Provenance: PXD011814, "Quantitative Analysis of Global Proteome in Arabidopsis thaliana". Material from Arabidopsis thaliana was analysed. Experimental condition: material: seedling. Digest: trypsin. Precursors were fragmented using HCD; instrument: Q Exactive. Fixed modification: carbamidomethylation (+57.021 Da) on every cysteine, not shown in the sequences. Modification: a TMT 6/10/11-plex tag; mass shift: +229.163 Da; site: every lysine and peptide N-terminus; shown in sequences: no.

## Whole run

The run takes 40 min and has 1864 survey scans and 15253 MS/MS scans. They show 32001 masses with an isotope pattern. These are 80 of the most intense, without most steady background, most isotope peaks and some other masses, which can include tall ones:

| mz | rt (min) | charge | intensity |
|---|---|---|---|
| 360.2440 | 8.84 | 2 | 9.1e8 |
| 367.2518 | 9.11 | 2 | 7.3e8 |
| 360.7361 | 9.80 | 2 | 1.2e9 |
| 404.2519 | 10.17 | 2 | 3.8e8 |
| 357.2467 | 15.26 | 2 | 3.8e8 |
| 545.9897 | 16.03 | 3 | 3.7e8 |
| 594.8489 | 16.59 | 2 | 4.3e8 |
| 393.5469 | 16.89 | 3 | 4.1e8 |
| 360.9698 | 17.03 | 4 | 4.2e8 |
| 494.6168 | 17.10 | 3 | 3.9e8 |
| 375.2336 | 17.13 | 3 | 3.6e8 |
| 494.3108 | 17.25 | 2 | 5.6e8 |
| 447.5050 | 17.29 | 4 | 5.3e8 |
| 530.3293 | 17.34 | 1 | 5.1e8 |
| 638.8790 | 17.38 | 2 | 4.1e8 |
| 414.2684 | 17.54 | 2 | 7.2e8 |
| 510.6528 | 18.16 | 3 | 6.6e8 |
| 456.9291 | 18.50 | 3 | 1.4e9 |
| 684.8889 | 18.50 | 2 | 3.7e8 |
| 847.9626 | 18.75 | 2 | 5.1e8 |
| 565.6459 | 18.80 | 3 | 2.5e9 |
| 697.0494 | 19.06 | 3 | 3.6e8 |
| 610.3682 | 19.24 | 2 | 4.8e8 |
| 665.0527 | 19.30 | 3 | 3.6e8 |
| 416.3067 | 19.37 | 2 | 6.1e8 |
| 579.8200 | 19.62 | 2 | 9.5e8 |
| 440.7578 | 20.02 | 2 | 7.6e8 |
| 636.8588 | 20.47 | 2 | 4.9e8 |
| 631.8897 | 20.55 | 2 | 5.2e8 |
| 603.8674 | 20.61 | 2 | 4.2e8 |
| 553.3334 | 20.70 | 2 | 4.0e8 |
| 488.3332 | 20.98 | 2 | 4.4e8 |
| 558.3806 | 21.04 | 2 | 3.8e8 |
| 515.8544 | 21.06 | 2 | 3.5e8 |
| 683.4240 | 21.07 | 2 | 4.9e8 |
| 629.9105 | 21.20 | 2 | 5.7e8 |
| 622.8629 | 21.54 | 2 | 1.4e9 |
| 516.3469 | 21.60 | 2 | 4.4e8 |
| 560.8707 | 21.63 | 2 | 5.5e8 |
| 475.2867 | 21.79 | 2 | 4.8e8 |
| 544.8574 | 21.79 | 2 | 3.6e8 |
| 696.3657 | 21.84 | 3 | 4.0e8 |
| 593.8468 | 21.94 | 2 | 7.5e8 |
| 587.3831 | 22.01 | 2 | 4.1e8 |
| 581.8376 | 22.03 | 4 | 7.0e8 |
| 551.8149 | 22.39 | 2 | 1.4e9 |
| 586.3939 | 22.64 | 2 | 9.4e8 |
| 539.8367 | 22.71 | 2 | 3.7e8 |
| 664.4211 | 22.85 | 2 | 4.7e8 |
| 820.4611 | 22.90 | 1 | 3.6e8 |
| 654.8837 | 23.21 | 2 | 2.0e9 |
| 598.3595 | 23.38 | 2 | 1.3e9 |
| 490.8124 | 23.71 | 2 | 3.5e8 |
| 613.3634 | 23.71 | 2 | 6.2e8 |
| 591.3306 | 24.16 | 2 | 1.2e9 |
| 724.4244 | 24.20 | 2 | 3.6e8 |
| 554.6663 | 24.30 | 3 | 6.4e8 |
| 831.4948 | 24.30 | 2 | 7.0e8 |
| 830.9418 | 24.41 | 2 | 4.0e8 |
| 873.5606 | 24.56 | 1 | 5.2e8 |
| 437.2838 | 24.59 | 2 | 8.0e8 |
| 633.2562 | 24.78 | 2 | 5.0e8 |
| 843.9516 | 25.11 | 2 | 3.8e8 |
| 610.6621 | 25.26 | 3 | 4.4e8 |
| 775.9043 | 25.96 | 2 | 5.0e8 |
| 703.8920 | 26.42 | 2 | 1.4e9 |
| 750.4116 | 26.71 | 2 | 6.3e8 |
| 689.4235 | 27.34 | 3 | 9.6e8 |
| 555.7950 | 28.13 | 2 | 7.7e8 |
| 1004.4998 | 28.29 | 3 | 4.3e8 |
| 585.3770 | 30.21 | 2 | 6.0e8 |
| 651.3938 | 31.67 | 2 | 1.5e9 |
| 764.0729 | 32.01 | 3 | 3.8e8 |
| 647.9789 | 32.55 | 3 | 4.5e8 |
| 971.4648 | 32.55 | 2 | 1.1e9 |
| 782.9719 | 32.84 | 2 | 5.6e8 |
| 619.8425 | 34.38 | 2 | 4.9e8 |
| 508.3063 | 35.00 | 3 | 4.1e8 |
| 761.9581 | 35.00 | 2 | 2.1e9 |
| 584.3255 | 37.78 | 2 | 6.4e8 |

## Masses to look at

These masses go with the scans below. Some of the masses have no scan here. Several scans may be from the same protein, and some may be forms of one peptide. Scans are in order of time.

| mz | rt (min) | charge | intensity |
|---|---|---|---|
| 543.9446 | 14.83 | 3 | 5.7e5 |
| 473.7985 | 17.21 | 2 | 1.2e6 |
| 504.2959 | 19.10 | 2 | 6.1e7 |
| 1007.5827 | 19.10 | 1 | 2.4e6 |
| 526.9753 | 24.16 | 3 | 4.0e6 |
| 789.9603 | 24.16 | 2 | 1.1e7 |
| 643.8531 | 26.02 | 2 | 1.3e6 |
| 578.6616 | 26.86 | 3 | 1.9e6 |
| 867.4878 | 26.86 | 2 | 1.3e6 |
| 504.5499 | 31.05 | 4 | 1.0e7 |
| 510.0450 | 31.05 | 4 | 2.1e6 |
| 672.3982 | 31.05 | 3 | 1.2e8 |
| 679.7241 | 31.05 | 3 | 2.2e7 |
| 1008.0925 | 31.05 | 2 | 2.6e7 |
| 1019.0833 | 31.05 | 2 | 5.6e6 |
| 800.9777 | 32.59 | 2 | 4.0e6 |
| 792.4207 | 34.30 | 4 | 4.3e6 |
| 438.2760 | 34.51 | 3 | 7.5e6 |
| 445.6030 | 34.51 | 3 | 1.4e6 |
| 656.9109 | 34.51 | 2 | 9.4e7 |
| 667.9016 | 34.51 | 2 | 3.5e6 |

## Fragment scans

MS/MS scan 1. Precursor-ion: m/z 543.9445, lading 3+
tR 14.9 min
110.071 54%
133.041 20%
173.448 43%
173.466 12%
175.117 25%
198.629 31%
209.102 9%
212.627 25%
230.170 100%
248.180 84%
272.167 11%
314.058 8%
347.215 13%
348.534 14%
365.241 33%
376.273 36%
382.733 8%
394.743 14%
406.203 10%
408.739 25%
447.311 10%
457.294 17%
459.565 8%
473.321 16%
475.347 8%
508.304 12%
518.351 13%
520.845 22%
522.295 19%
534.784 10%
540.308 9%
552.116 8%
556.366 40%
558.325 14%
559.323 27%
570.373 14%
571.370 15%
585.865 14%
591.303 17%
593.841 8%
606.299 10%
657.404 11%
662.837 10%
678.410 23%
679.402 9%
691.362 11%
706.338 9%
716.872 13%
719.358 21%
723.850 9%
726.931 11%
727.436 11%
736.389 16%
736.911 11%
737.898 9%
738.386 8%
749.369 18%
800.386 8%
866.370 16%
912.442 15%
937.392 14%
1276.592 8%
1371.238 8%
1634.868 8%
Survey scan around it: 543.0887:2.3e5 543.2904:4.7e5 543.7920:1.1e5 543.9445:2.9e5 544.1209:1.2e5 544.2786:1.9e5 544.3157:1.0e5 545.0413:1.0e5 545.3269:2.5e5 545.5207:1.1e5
Peaks accounted for:
175.117 → y1
591.303 → y5
706.338 → y6
866.370 → y7
937.392 → y8
457.294 → b2
556.366 → b3
347.215 → b4++
382.733 → b5++
719.358 → b11-H2O++
110.071 → imm(H)
133.041 → imm(C(cam))
230.170 → intact tag
What it could be:
* NLVHACDTEVSR - strong
Source protein: DNA polymerase I B, chloroplastic/mitochondrial (POLIB, Q84ND9)

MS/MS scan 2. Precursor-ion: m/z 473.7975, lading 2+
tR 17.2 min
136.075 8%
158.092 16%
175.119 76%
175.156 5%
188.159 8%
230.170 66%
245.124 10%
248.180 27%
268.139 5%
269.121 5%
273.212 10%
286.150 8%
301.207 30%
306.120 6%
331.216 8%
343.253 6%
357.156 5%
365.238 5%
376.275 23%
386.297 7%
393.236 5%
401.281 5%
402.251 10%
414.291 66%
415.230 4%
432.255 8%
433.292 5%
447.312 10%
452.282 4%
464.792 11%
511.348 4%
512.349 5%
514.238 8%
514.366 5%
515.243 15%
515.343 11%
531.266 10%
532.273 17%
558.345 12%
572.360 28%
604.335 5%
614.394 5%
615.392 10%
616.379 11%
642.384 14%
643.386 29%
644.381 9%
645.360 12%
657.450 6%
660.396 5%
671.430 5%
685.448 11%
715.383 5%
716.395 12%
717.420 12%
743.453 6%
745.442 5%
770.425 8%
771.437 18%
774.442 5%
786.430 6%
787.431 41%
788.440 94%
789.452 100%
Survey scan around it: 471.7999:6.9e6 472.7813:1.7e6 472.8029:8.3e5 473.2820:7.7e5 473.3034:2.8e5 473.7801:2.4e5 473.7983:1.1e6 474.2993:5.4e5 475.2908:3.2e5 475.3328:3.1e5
Peaks accounted for:
175.119 → y1
432.255 → y4
616.379 → y6
331.216 → b1
402.251 → b2
515.343 → b3
572.360 → b4
685.448 → b5
158.092 → y1-NH3
245.124 → y2-NH3
415.230 → y4-NH3
657.450 → a5
464.792 → parent-H2O++
230.170 → intact tag
What it could be:
* TAIGLSR - moderate
Source protein: DNA polymerase I B, chloroplastic/mitochondrial (POLIB, Q84ND9), if the peptide is right

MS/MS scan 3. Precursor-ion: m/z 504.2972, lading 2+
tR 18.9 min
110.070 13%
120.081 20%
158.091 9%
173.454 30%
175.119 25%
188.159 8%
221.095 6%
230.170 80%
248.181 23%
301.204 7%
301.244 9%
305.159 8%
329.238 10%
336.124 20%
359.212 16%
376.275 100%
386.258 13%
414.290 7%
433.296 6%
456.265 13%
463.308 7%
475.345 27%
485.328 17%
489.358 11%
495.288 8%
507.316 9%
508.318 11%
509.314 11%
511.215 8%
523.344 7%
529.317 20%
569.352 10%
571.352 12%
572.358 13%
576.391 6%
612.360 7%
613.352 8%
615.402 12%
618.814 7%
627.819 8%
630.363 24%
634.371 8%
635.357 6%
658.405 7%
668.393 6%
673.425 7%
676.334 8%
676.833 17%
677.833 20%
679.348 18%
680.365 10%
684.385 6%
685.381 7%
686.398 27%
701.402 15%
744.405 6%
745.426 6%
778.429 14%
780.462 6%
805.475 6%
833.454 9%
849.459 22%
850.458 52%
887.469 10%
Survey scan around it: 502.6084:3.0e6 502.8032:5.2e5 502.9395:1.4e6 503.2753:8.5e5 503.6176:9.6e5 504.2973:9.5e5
Peaks accounted for:
175.119 → y1
679.348 → y6
329.238 → b1
386.258 → b2
485.328 → b3
572.358 → b4
686.398 → b5
158.091 → y1-NH3
305.159 → y2-NH3
668.393 → b5-H2O
301.244 → a1
658.405 → a5
495.288 → parent-H2O++
120.081 → imm(F)
230.170 → intact tag
What it could be:
* VGVSNFR - very strong
Source protein: Coatomer subunit gamma (At4g34450, Q0WW26)

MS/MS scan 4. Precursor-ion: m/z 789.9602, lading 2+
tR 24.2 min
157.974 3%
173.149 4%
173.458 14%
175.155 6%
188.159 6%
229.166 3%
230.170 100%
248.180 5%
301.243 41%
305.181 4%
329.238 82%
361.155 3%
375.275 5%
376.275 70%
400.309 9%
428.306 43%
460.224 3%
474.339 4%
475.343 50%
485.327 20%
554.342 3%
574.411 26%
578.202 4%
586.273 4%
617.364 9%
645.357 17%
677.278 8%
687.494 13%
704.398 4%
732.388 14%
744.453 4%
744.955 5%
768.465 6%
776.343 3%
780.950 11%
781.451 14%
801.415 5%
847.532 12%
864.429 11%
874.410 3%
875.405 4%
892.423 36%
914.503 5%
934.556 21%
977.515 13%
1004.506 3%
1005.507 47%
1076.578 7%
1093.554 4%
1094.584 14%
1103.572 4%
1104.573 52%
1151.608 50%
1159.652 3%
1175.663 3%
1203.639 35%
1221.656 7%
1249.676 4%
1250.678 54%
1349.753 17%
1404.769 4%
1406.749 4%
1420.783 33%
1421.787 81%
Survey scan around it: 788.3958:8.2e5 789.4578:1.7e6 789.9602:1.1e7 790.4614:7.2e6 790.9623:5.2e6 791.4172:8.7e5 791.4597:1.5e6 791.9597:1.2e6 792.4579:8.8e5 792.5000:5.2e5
Peaks accounted for:
376.275 → y1
475.343 → y2
574.411 → y3
687.494 → y4
847.532 → y5
934.556 → y6
1094.584 → y7
1151.608 → y8
1250.678 → y9
329.238 → b1
428.306 → b2
485.327 → b3
645.357 → b4
732.388 → b5
892.423 → b6
1005.507 → b7
1104.573 → b8
1203.639 → b9
1076.578 → y7-H2O
874.410 → b6-H2O
301.243 → a1
400.309 → a2
617.364 → a4
704.398 → a5
864.429 → a6
977.515 → a7
780.950 → parent-H2O++
781.451 → parent-NH3++
361.155 → int. SCL
460.224 → int. SCLV
230.170 → intact tag
What it could be:
* VVGCSCLVVK - very strong
Source protein: Small ribosomal subunit protein eS12z (RPS12A, Q9S9P1)

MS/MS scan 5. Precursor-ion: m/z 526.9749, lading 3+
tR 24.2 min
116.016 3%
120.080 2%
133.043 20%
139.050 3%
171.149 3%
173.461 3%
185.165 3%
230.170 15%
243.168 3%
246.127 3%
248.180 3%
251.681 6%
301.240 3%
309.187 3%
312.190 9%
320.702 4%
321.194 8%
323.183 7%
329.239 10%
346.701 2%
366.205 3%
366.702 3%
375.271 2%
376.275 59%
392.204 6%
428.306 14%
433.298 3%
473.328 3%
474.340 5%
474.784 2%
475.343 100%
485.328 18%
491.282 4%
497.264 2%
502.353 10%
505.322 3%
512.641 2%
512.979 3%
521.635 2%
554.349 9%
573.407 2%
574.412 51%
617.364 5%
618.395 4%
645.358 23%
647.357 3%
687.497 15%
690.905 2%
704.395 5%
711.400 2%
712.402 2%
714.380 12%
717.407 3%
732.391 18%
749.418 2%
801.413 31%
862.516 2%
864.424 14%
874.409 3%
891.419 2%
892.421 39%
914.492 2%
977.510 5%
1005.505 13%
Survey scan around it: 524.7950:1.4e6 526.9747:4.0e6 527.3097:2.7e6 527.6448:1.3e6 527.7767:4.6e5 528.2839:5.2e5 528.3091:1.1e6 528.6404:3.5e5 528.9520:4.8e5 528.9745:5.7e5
Same neutral mass as scan 4, at another charge and at about the same time. Shared peaks include that scan's b4, b5, b6, b7, y1, y2, y3 and y4.
Peaks accounted for:
376.275 → y1
475.343 → y2
574.412 → y3
687.497 → y4
329.239 → b1
428.306 → b2
485.328 → b3
645.358 → b4
732.391 → b5
892.421 → b6
1005.505 → b7
714.380 → b5-H2O
874.409 → b6-H2O
301.240 → a1
617.364 → a4
704.395 → a5
864.424 → a6
977.510 → a7
133.043 → imm(C(cam))
230.170 → intact tag
What it could be:
* VVGCSCLVVK - very strong
Source protein: Small ribosomal subunit protein eS12z (RPS12A, Q9S9P1)

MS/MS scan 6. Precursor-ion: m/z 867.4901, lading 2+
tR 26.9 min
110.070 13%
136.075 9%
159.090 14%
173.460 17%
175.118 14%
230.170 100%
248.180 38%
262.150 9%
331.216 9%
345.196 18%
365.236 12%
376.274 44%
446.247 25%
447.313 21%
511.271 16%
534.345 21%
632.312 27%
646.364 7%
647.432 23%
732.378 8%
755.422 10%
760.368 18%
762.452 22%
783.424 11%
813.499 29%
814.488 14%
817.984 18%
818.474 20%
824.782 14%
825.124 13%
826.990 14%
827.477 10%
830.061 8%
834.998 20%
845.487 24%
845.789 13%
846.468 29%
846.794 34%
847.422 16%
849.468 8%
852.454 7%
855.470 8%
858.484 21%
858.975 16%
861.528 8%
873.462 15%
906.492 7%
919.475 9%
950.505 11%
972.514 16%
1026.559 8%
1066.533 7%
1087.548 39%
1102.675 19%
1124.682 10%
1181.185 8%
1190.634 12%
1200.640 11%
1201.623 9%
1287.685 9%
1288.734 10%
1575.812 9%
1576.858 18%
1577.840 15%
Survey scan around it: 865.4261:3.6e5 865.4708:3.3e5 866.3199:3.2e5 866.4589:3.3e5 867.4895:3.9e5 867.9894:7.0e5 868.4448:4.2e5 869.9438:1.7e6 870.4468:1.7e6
Peaks accounted for:
376.274 → y1
447.313 → y2
534.345 → y3
647.432 → y4
762.452 → y5
861.528 → y6
1102.675 → y9
1288.734 → y11
331.216 → b1
446.247 → b2
632.312 → b4
760.368 → b6
873.462 → b7
972.514 → b8
1087.548 → b9
1200.640 → b10
1287.685 → b11
732.378 → a6
858.484 → parent-H2O++
858.975 → parent-NH3++
230.170 → intact tag
What it could be:
* TDAN[+0.9840]GALVDISAK - very strong
Source protein: Small ribosomal subunit protein bS1c (RPS1, Q93VC7)

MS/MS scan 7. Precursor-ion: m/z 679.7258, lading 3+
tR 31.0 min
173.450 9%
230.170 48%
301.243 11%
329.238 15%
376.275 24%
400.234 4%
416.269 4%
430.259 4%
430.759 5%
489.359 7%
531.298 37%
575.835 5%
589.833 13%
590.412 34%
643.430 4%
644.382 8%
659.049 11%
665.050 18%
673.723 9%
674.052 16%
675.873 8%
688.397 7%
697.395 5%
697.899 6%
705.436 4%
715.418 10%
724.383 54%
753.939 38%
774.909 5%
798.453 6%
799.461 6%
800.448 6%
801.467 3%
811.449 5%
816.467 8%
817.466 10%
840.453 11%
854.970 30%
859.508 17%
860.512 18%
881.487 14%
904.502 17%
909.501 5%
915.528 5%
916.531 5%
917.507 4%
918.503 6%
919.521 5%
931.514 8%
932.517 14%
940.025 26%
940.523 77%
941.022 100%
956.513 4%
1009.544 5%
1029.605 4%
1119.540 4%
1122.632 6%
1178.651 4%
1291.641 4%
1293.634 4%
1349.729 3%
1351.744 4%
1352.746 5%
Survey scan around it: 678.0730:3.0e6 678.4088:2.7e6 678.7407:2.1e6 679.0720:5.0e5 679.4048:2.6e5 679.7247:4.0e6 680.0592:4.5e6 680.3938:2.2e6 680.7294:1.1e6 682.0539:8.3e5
Peaks accounted for: none made
What it could be: not identified

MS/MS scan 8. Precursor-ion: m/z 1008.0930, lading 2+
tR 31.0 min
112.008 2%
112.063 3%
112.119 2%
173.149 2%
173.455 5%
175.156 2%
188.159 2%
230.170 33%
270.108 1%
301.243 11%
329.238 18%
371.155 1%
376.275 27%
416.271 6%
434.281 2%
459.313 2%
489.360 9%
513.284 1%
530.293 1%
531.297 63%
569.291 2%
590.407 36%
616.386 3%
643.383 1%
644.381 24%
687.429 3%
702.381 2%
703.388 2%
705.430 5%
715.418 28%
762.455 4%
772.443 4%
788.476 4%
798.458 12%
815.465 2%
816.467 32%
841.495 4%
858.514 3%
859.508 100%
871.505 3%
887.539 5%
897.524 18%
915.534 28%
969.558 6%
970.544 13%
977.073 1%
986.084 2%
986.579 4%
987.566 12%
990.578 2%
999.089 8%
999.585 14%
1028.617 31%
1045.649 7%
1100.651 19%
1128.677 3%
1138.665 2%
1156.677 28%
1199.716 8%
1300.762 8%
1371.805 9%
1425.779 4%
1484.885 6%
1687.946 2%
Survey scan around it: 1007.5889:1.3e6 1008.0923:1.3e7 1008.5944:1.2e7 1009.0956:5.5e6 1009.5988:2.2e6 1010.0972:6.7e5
Peaks accounted for:
376.275 → y1
489.360 → y2
590.407 → y3
705.430 → y4
762.455 → y5
859.508 → y6
987.566 → y7
1100.651 → y8
1199.716 → y9
1300.762 → y10
1371.805 → y11
1484.885 → y12
329.238 → b1
416.271 → b2
531.297 → b3
644.381 → b4
715.418 → b5
816.467 → b6
915.534 → b7
1028.617 → b8
1156.677 → b9
1425.779 → b12
687.429 → y4-H2O
841.495 → y6-H2O
969.558 → y7-H2O
970.544 → y7-NH3
513.284 → b3-H2O
798.458 → b6-H2O
897.524 → b7-H2O
1138.665 → b9-H2O
301.243 → a1
616.386 → a4
788.476 → a6
887.539 → a7
1128.677 → a9
999.089 → parent-H2O++
999.585 → parent-NH3++
270.108 → int. PGD
371.155 → int. PGDT
230.170 → intact tag
What it could be:
* VSDIATVLQPGDTLK - very strong
Source protein: Small ribosomal subunit protein bS1c (RPS1, Q93VC7)

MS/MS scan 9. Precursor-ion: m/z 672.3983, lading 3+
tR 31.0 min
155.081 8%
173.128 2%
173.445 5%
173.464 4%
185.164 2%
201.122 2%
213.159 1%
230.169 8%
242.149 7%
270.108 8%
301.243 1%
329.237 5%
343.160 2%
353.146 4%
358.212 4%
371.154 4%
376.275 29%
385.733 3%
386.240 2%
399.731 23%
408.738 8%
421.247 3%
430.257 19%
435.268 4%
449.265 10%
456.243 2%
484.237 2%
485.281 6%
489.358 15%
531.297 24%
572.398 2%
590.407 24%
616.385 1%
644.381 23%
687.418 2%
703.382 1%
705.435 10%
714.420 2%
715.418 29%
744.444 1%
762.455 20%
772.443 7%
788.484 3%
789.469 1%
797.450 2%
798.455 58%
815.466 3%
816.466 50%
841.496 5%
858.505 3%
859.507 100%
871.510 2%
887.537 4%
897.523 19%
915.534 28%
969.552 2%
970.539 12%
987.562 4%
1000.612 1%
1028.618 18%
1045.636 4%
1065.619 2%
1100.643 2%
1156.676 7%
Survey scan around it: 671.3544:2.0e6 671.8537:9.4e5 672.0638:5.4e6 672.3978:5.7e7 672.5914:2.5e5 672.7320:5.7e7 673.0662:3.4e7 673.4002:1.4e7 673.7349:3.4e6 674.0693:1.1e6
Same neutral mass as scan 8, at another charge and at about the same time. The peaks in common include that scan's y1, y2, y3, y4, y5, y6, y7 and y8.
Peaks accounted for:
376.275 → y1
489.358 → y2
590.407 → y3
705.435 → y4
762.455 → y5
859.507 → y6
430.257 → y6++
987.562 → y7
1100.643 → y8
329.237 → b1
531.297 → b3
644.381 → b4
715.418 → b5
816.466 → b6
915.534 → b7
1028.618 → b8
1156.676 → b9
572.398 → y3-H2O
687.418 → y4-H2O
744.444 → y5-H2O
841.496 → y6-H2O
969.552 → y7-H2O
970.539 → y7-NH3
485.281 → y7-H2O++
798.455 → b6-H2O
897.523 → b7-H2O
301.243 → a1
616.385 → a4
887.537 → a7
155.081 → int. PG
173.128 → int. TV-CO
185.164 → int. VL-CO
201.122 → int. TV
213.159 → int. VL
242.149 → int. LQ
270.108 → int. PGD
371.154 → int. PGDT
484.237 → int. PGDTL
230.169 → intact tag
What it could be:
* VSDIATVLQPGDTLK - very strong
Source protein: Small ribosomal subunit protein bS1c (RPS1, Q93VC7)

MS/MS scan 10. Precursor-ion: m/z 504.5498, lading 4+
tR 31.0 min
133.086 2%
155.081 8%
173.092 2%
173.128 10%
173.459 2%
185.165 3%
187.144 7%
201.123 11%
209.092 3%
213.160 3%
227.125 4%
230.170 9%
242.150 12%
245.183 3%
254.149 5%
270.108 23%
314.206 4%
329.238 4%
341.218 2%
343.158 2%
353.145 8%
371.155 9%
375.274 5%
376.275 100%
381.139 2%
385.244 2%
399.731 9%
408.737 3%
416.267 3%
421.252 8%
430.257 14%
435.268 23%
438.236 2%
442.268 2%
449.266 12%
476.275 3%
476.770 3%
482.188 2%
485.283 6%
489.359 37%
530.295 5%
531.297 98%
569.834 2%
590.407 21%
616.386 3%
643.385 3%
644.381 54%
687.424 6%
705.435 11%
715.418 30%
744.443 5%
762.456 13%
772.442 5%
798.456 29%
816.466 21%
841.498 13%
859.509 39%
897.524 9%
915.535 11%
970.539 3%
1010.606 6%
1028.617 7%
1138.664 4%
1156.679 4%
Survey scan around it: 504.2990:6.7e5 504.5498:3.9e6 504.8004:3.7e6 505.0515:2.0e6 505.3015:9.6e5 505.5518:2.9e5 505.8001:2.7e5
The same neutral mass as scan 8, at another charge and at about the same time. Recurring here: that scan's b8, b9, y1, y2, y3, y4, y5 and y6.
Peaks accounted for:
376.275 → y1
489.359 → y2
245.183 → y2++
590.407 → y3
705.435 → y4
762.456 → y5
859.509 → y6
430.257 → y6++
329.238 → b1
416.267 → b2
531.297 → b3
644.381 → b4
715.418 → b5
816.466 → b6
915.535 → b7
1028.617 → b8
1156.679 → b9
687.424 → y4-H2O
744.443 → y5-H2O
841.498 → y6-H2O
421.252 → y6-H2O++
970.539 → y7-NH3
485.283 → y7-H2O++
798.456 → b6-H2O
897.524 → b7-H2O
1010.606 → b8-H2O
1138.664 → b9-H2O
616.386 → a4
155.081 → int. PG
173.092 → int. AT
173.128 → int. TV-CO
185.165 → int. VL-CO
201.123 → int. TV
213.160 → int. VL
242.150 → int. LQ
270.108 → int. PGD
314.206 → int. TVL
341.218 → int. VLQ
371.155 → int. PGDT
385.244 → int. IATV
442.268 → int. TVLQ
230.170 → intact tag
What it could be:
* VSDIATVLQPGDTLK - very strong
Source protein: Small ribosomal subunit protein bS1c (RPS1, Q93VC7)

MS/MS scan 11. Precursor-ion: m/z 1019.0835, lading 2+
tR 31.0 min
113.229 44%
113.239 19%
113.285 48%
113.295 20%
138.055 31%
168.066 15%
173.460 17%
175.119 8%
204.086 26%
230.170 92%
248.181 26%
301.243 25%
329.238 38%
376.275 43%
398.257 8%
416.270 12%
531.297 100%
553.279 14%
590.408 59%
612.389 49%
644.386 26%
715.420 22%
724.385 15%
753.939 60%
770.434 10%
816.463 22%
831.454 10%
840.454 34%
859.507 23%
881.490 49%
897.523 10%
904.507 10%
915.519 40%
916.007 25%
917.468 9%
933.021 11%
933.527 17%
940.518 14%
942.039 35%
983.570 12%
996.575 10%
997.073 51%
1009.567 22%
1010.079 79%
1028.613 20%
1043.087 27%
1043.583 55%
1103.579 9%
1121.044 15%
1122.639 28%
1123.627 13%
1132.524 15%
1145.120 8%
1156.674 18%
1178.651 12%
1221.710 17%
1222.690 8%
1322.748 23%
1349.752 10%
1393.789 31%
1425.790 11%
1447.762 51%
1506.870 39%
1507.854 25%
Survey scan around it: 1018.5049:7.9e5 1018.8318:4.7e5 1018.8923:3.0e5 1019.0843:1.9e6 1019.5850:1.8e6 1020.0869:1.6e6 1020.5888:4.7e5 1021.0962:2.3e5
Relative to scan 9, the neutral mass is about 21.98 Da heavier. Recurring here: that scan's b3, b4, b5, b6, b8, b9, y1 and y3. Moved by the same mass: that scan's y6 to 881.490, y8 to 1122.639.
Peaks accounted for:
376.275 → y1
590.408 → y3
881.490 → y6
1122.639 → y8
1221.710 → y9
1322.748 → y10
1393.789 → y11
1506.870 → y12
753.939 → y12++
329.238 → b1
416.270 → b2
531.297 → b3
644.386 → b4
715.420 → b5
816.463 → b6
1028.613 → b8
1156.674 → b9
1447.762 → b12
398.257 → b2-H2O
897.523 → b7-H2O
301.243 → a1
1010.079 → parent-H2O++
230.170 → intact tag
What it could be:
* VSDIATVLQPGDTLK with a sodium ion in place of a proton (+21.982 Da) (unlocalised) - strong
Source protein: Small ribosomal subunit protein bS1c (RPS1, Q93VC7)

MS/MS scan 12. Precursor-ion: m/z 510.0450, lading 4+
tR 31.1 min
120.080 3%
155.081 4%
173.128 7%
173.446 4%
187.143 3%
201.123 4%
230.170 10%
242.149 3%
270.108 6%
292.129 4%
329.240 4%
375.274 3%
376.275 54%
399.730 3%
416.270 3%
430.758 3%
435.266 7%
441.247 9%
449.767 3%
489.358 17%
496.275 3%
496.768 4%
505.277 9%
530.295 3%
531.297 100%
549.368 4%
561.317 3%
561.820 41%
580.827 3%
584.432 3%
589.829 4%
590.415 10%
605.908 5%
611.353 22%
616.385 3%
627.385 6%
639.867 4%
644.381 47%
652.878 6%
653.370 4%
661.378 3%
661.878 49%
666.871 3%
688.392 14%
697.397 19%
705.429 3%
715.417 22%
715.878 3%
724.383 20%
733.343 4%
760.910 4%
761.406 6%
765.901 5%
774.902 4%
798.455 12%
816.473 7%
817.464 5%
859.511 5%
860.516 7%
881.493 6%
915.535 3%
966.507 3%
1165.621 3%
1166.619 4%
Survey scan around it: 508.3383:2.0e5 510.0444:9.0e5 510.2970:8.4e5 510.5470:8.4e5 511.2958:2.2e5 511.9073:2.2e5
Same neutral mass as scan 11, in a different charge state and at about the same time. Recurring here: that scan's b1, b2, b3, b4, b5, b6, y1 and y6.
Peaks accounted for:
376.275 → y1
489.358 → y2
881.493 → y6
441.247 → y6++
505.277 → y7++
561.820 → y8++
611.353 → y9++
661.878 → y10++
697.397 → y11++
329.240 → b1
416.270 → b2
531.297 → b3
644.381 → b4
715.417 → b5
816.473 → b6
915.535 → b7
496.275 → y7-H2O++
496.768 → y7-NH3++
652.878 → y10-H2O++
653.370 → y10-NH3++
688.392 → y11-H2O++
798.455 → b6-H2O
616.385 → a4
155.081 → int. PG
173.128 → int. TV-CO
201.123 → int. TV
242.149 → int. LQ
230.170 → intact tag
What it could be:
* VSDIATVLQPGDTLK and a sodium ion in place of a proton (+21.982 Da), position not fixed by the fragments - strong
Source protein: Small ribosomal subunit protein bS1c (RPS1, Q93VC7)

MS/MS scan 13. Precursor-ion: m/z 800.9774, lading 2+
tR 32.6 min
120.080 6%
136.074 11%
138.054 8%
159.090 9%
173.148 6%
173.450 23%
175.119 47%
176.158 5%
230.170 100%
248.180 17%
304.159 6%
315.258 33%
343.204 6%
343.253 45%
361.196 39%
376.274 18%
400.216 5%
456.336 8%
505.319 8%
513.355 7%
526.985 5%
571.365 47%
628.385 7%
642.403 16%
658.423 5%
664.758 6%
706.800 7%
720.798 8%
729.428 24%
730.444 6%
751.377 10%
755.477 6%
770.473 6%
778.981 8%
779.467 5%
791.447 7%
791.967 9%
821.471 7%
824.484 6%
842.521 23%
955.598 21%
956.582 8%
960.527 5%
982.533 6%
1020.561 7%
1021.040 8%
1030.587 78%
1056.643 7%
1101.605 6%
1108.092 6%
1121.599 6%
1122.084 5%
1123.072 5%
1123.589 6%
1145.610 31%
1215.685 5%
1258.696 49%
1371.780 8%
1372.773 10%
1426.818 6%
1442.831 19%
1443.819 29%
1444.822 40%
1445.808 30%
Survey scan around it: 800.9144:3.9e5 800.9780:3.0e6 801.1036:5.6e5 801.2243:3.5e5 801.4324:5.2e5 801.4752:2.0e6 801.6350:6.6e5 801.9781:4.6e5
Peaks accounted for:
175.119 → y1
304.159 → y2
1030.587 → y9
1145.610 → y10
1258.696 → y11
343.253 → b1
456.336 → b2
571.365 → b3
628.385 → b4
729.428 → b5
842.521 → b6
955.598 → b7
1056.643 → b8
1426.818 → b11
400.216 → y3-NH3
315.258 → a1
791.967 → parent-H2O++
230.170 → intact tag
What it could be:
* IIDGTLLTQIER - very strong
Source protein: Coatomer subunit gamma (At4g34450, Q0WW26)

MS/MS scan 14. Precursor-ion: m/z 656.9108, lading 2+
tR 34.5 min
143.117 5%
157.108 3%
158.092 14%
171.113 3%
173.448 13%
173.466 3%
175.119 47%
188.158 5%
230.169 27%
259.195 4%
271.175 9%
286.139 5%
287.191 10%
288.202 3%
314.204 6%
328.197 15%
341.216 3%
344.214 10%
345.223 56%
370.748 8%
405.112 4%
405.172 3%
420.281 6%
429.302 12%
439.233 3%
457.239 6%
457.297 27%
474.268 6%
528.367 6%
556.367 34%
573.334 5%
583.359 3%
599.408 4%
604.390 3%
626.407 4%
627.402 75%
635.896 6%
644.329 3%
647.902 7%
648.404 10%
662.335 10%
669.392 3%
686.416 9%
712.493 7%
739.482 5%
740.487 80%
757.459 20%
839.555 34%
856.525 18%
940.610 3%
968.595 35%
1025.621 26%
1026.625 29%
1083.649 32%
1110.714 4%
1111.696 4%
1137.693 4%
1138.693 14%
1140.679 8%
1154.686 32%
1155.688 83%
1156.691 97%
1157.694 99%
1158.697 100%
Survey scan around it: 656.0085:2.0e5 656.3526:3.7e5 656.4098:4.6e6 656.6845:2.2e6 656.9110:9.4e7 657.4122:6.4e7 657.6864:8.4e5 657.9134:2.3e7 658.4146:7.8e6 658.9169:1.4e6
Peaks accounted for:
175.119 → y1
288.202 → y2
345.223 → y3
474.268 → y4
573.334 → y5
686.416 → y6
757.459 → y7
856.525 → y8
1026.625 → y10
287.191 → b1
344.214 → b2
457.297 → b3
556.367 → b4
627.402 → b5
740.487 → b6
839.555 → b7
968.595 → b8
1025.621 → b9
1138.693 → b10
157.108 → y1-H2O
158.092 → y1-NH3
271.175 → y2-NH3
328.197 → y3-NH3
457.239 → y4-NH3
669.392 → y6-NH3
259.195 → a1
429.302 → a3
528.367 → a4
599.408 → a5
712.493 → a6
1110.714 → a10
647.902 → parent-H2O++
648.404 → parent-NH3++
143.117 → int. GL-CO
171.113 → int. GL
286.139 → int. VEG
341.216 → int. GLVA
230.169 → intact tag
What it could be:
* GGLVALVEGLR - very strong
Source protein: Small ribosomal subunit protein bS1c (RPS1, Q93VC7)

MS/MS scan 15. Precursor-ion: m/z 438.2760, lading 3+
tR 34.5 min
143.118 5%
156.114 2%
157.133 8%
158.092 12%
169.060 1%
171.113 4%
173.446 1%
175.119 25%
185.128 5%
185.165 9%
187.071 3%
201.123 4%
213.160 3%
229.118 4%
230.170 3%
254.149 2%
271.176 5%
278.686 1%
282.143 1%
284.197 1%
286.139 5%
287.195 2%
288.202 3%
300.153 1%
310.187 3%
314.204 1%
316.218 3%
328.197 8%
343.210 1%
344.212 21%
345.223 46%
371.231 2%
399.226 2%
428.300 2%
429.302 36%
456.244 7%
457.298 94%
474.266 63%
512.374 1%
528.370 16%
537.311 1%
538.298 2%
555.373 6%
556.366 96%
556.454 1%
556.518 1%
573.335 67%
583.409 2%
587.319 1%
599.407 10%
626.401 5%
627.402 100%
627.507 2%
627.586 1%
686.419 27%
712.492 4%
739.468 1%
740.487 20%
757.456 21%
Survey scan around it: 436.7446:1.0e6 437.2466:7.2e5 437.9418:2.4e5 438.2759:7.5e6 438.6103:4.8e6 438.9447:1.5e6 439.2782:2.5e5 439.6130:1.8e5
The same neutral mass as scan 14, at another charge and at about the same time. Recurring here: that scan's b6, y1, y2, y3, y4, y5, y6 and y7.
Peaks accounted for:
175.119 → y1
288.202 → y2
345.223 → y3
474.266 → y4
573.335 → y5
686.419 → y6
757.456 → y7
287.195 → b1
344.212 → b2
457.298 → b3
556.366 → b4
627.402 → b5
740.487 → b6
158.092 → y1-NH3
271.176 → y2-NH3
328.197 → y3-NH3
316.218 → a2
429.302 → a3
528.370 → a4
599.407 → a5
712.492 → a6
143.118 → int. GL-CO
157.133 → int. AL-CO
169.060 → int. EG-H2O
171.113 → int. GL
185.128 → int. AL
185.165 → int. LV-CO
187.071 → int. EG
201.123 → int. VE-CO
213.160 → int. LV
229.118 → int. VE
282.143 → int. EGL-H2O
284.197 → int. LVA
286.139 → int. VEG
300.153 → int. EGL
399.226 → int. LVEG
230.170 → intact tag
What it could be:
* GGLVALVEGLR - very strong
Source protein: Small ribosomal subunit protein bS1c (RPS1, Q93VC7)

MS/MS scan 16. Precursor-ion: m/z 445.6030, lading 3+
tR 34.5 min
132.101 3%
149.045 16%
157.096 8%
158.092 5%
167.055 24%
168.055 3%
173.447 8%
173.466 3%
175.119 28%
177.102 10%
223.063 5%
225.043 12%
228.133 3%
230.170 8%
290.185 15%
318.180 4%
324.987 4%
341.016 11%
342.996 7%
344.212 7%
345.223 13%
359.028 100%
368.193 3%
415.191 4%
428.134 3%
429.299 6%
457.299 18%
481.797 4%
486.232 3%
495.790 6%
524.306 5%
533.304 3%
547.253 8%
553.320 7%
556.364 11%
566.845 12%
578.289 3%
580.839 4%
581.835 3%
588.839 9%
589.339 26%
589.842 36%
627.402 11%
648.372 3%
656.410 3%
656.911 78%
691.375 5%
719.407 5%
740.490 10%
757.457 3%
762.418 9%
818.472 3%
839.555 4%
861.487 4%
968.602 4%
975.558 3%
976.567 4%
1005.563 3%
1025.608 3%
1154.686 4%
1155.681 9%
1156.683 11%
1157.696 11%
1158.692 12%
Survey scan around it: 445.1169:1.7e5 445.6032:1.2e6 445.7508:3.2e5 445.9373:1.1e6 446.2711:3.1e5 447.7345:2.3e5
Relative to scan 14, this peptide measures about 21.98 Da heavier. Recurring here: scan 14's b2, b3, b4, b5, b6, b7, y1 and y3.
Peaks accounted for:
175.119 → y1
345.223 → y3
344.212 → b2
457.299 → b3
556.364 → b4
627.402 → b5
740.490 → b6
839.555 → b7
158.092 → y1-NH3
578.289 → y5-NH3
691.375 → y6-NH3
762.418 → y7-NH3
861.487 → y8-NH3
429.299 → a3
230.170 → intact tag
What it could be:
* GGLVALVEGLR plus a sodium ion in place of a proton (+21.982 Da), site not determined - strong
Source protein: Small ribosomal subunit protein bS1c (RPS1, Q93VC7)

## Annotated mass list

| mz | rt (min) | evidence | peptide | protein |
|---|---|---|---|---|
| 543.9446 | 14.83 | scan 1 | NLVHACDTEVSR | POLIB |
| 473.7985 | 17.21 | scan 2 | TAIGLSR (uncertain) | POLIB, if the peptide is right |
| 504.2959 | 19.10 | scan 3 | VGVSNFR | At4g34450 |
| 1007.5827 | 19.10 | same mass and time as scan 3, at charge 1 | VGVSNFR | At4g34450 |
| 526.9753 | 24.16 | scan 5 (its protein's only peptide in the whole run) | VVGCSCLVVK | RPS12A (rests on one peptide) |
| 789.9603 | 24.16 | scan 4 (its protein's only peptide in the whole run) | VVGCSCLVVK | RPS12A (rests on one peptide) |
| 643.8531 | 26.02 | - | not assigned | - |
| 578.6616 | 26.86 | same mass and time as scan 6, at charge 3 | TDAN[+0.9840]GALVDISAK | RPS1 |
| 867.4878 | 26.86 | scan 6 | TDAN[+0.9840]GALVDISAK | RPS1 |
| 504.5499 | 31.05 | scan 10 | VSDIATVLQPGDTLK | RPS1 |
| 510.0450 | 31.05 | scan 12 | VSDIATVLQPGDTLK with a sodium ion in place of a proton (+21.982 Da) (unlocalised) | RPS1 |
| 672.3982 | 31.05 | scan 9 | VSDIATVLQPGDTLK | RPS1 |
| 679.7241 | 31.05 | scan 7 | not assigned | - |
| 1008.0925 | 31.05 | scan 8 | VSDIATVLQPGDTLK | RPS1 |
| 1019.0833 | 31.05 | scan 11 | VSDIATVLQPGDTLK, carrying a sodium ion in place of a proton (+21.982 Da) at an undetermined site | RPS1 |
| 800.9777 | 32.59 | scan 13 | IIDGTLLTQIER | At4g34450 |
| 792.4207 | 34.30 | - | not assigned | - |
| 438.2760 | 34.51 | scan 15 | GGLVALVEGLR | RPS1 |
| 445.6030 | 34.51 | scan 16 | GGLVALVEGLR with a sodium ion in place of a proton (+21.982 Da) (unlocalised) | RPS1 |
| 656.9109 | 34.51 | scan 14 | GGLVALVEGLR | RPS1 |
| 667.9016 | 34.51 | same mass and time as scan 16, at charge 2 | GGLVALVEGLR, carrying a sodium ion in place of a proton (+21.982 Da) at an undetermined site | RPS1 |

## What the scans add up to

- Scans 3 and 13: 2 peptides of Coatomer subunit gamma (At4g34450, Q0WW26). These scans cover residues 133-144 and 775-781 of its 886 residues.
- Scans 6, 8, 9, 10, 11, 12, 14, 15 and 16: 3 peptides of Small ribosomal subunit protein bS1c (RPS1, Q93VC7). These scans cover residues 109-121, 200-210 and 300-314 of its 416 residues.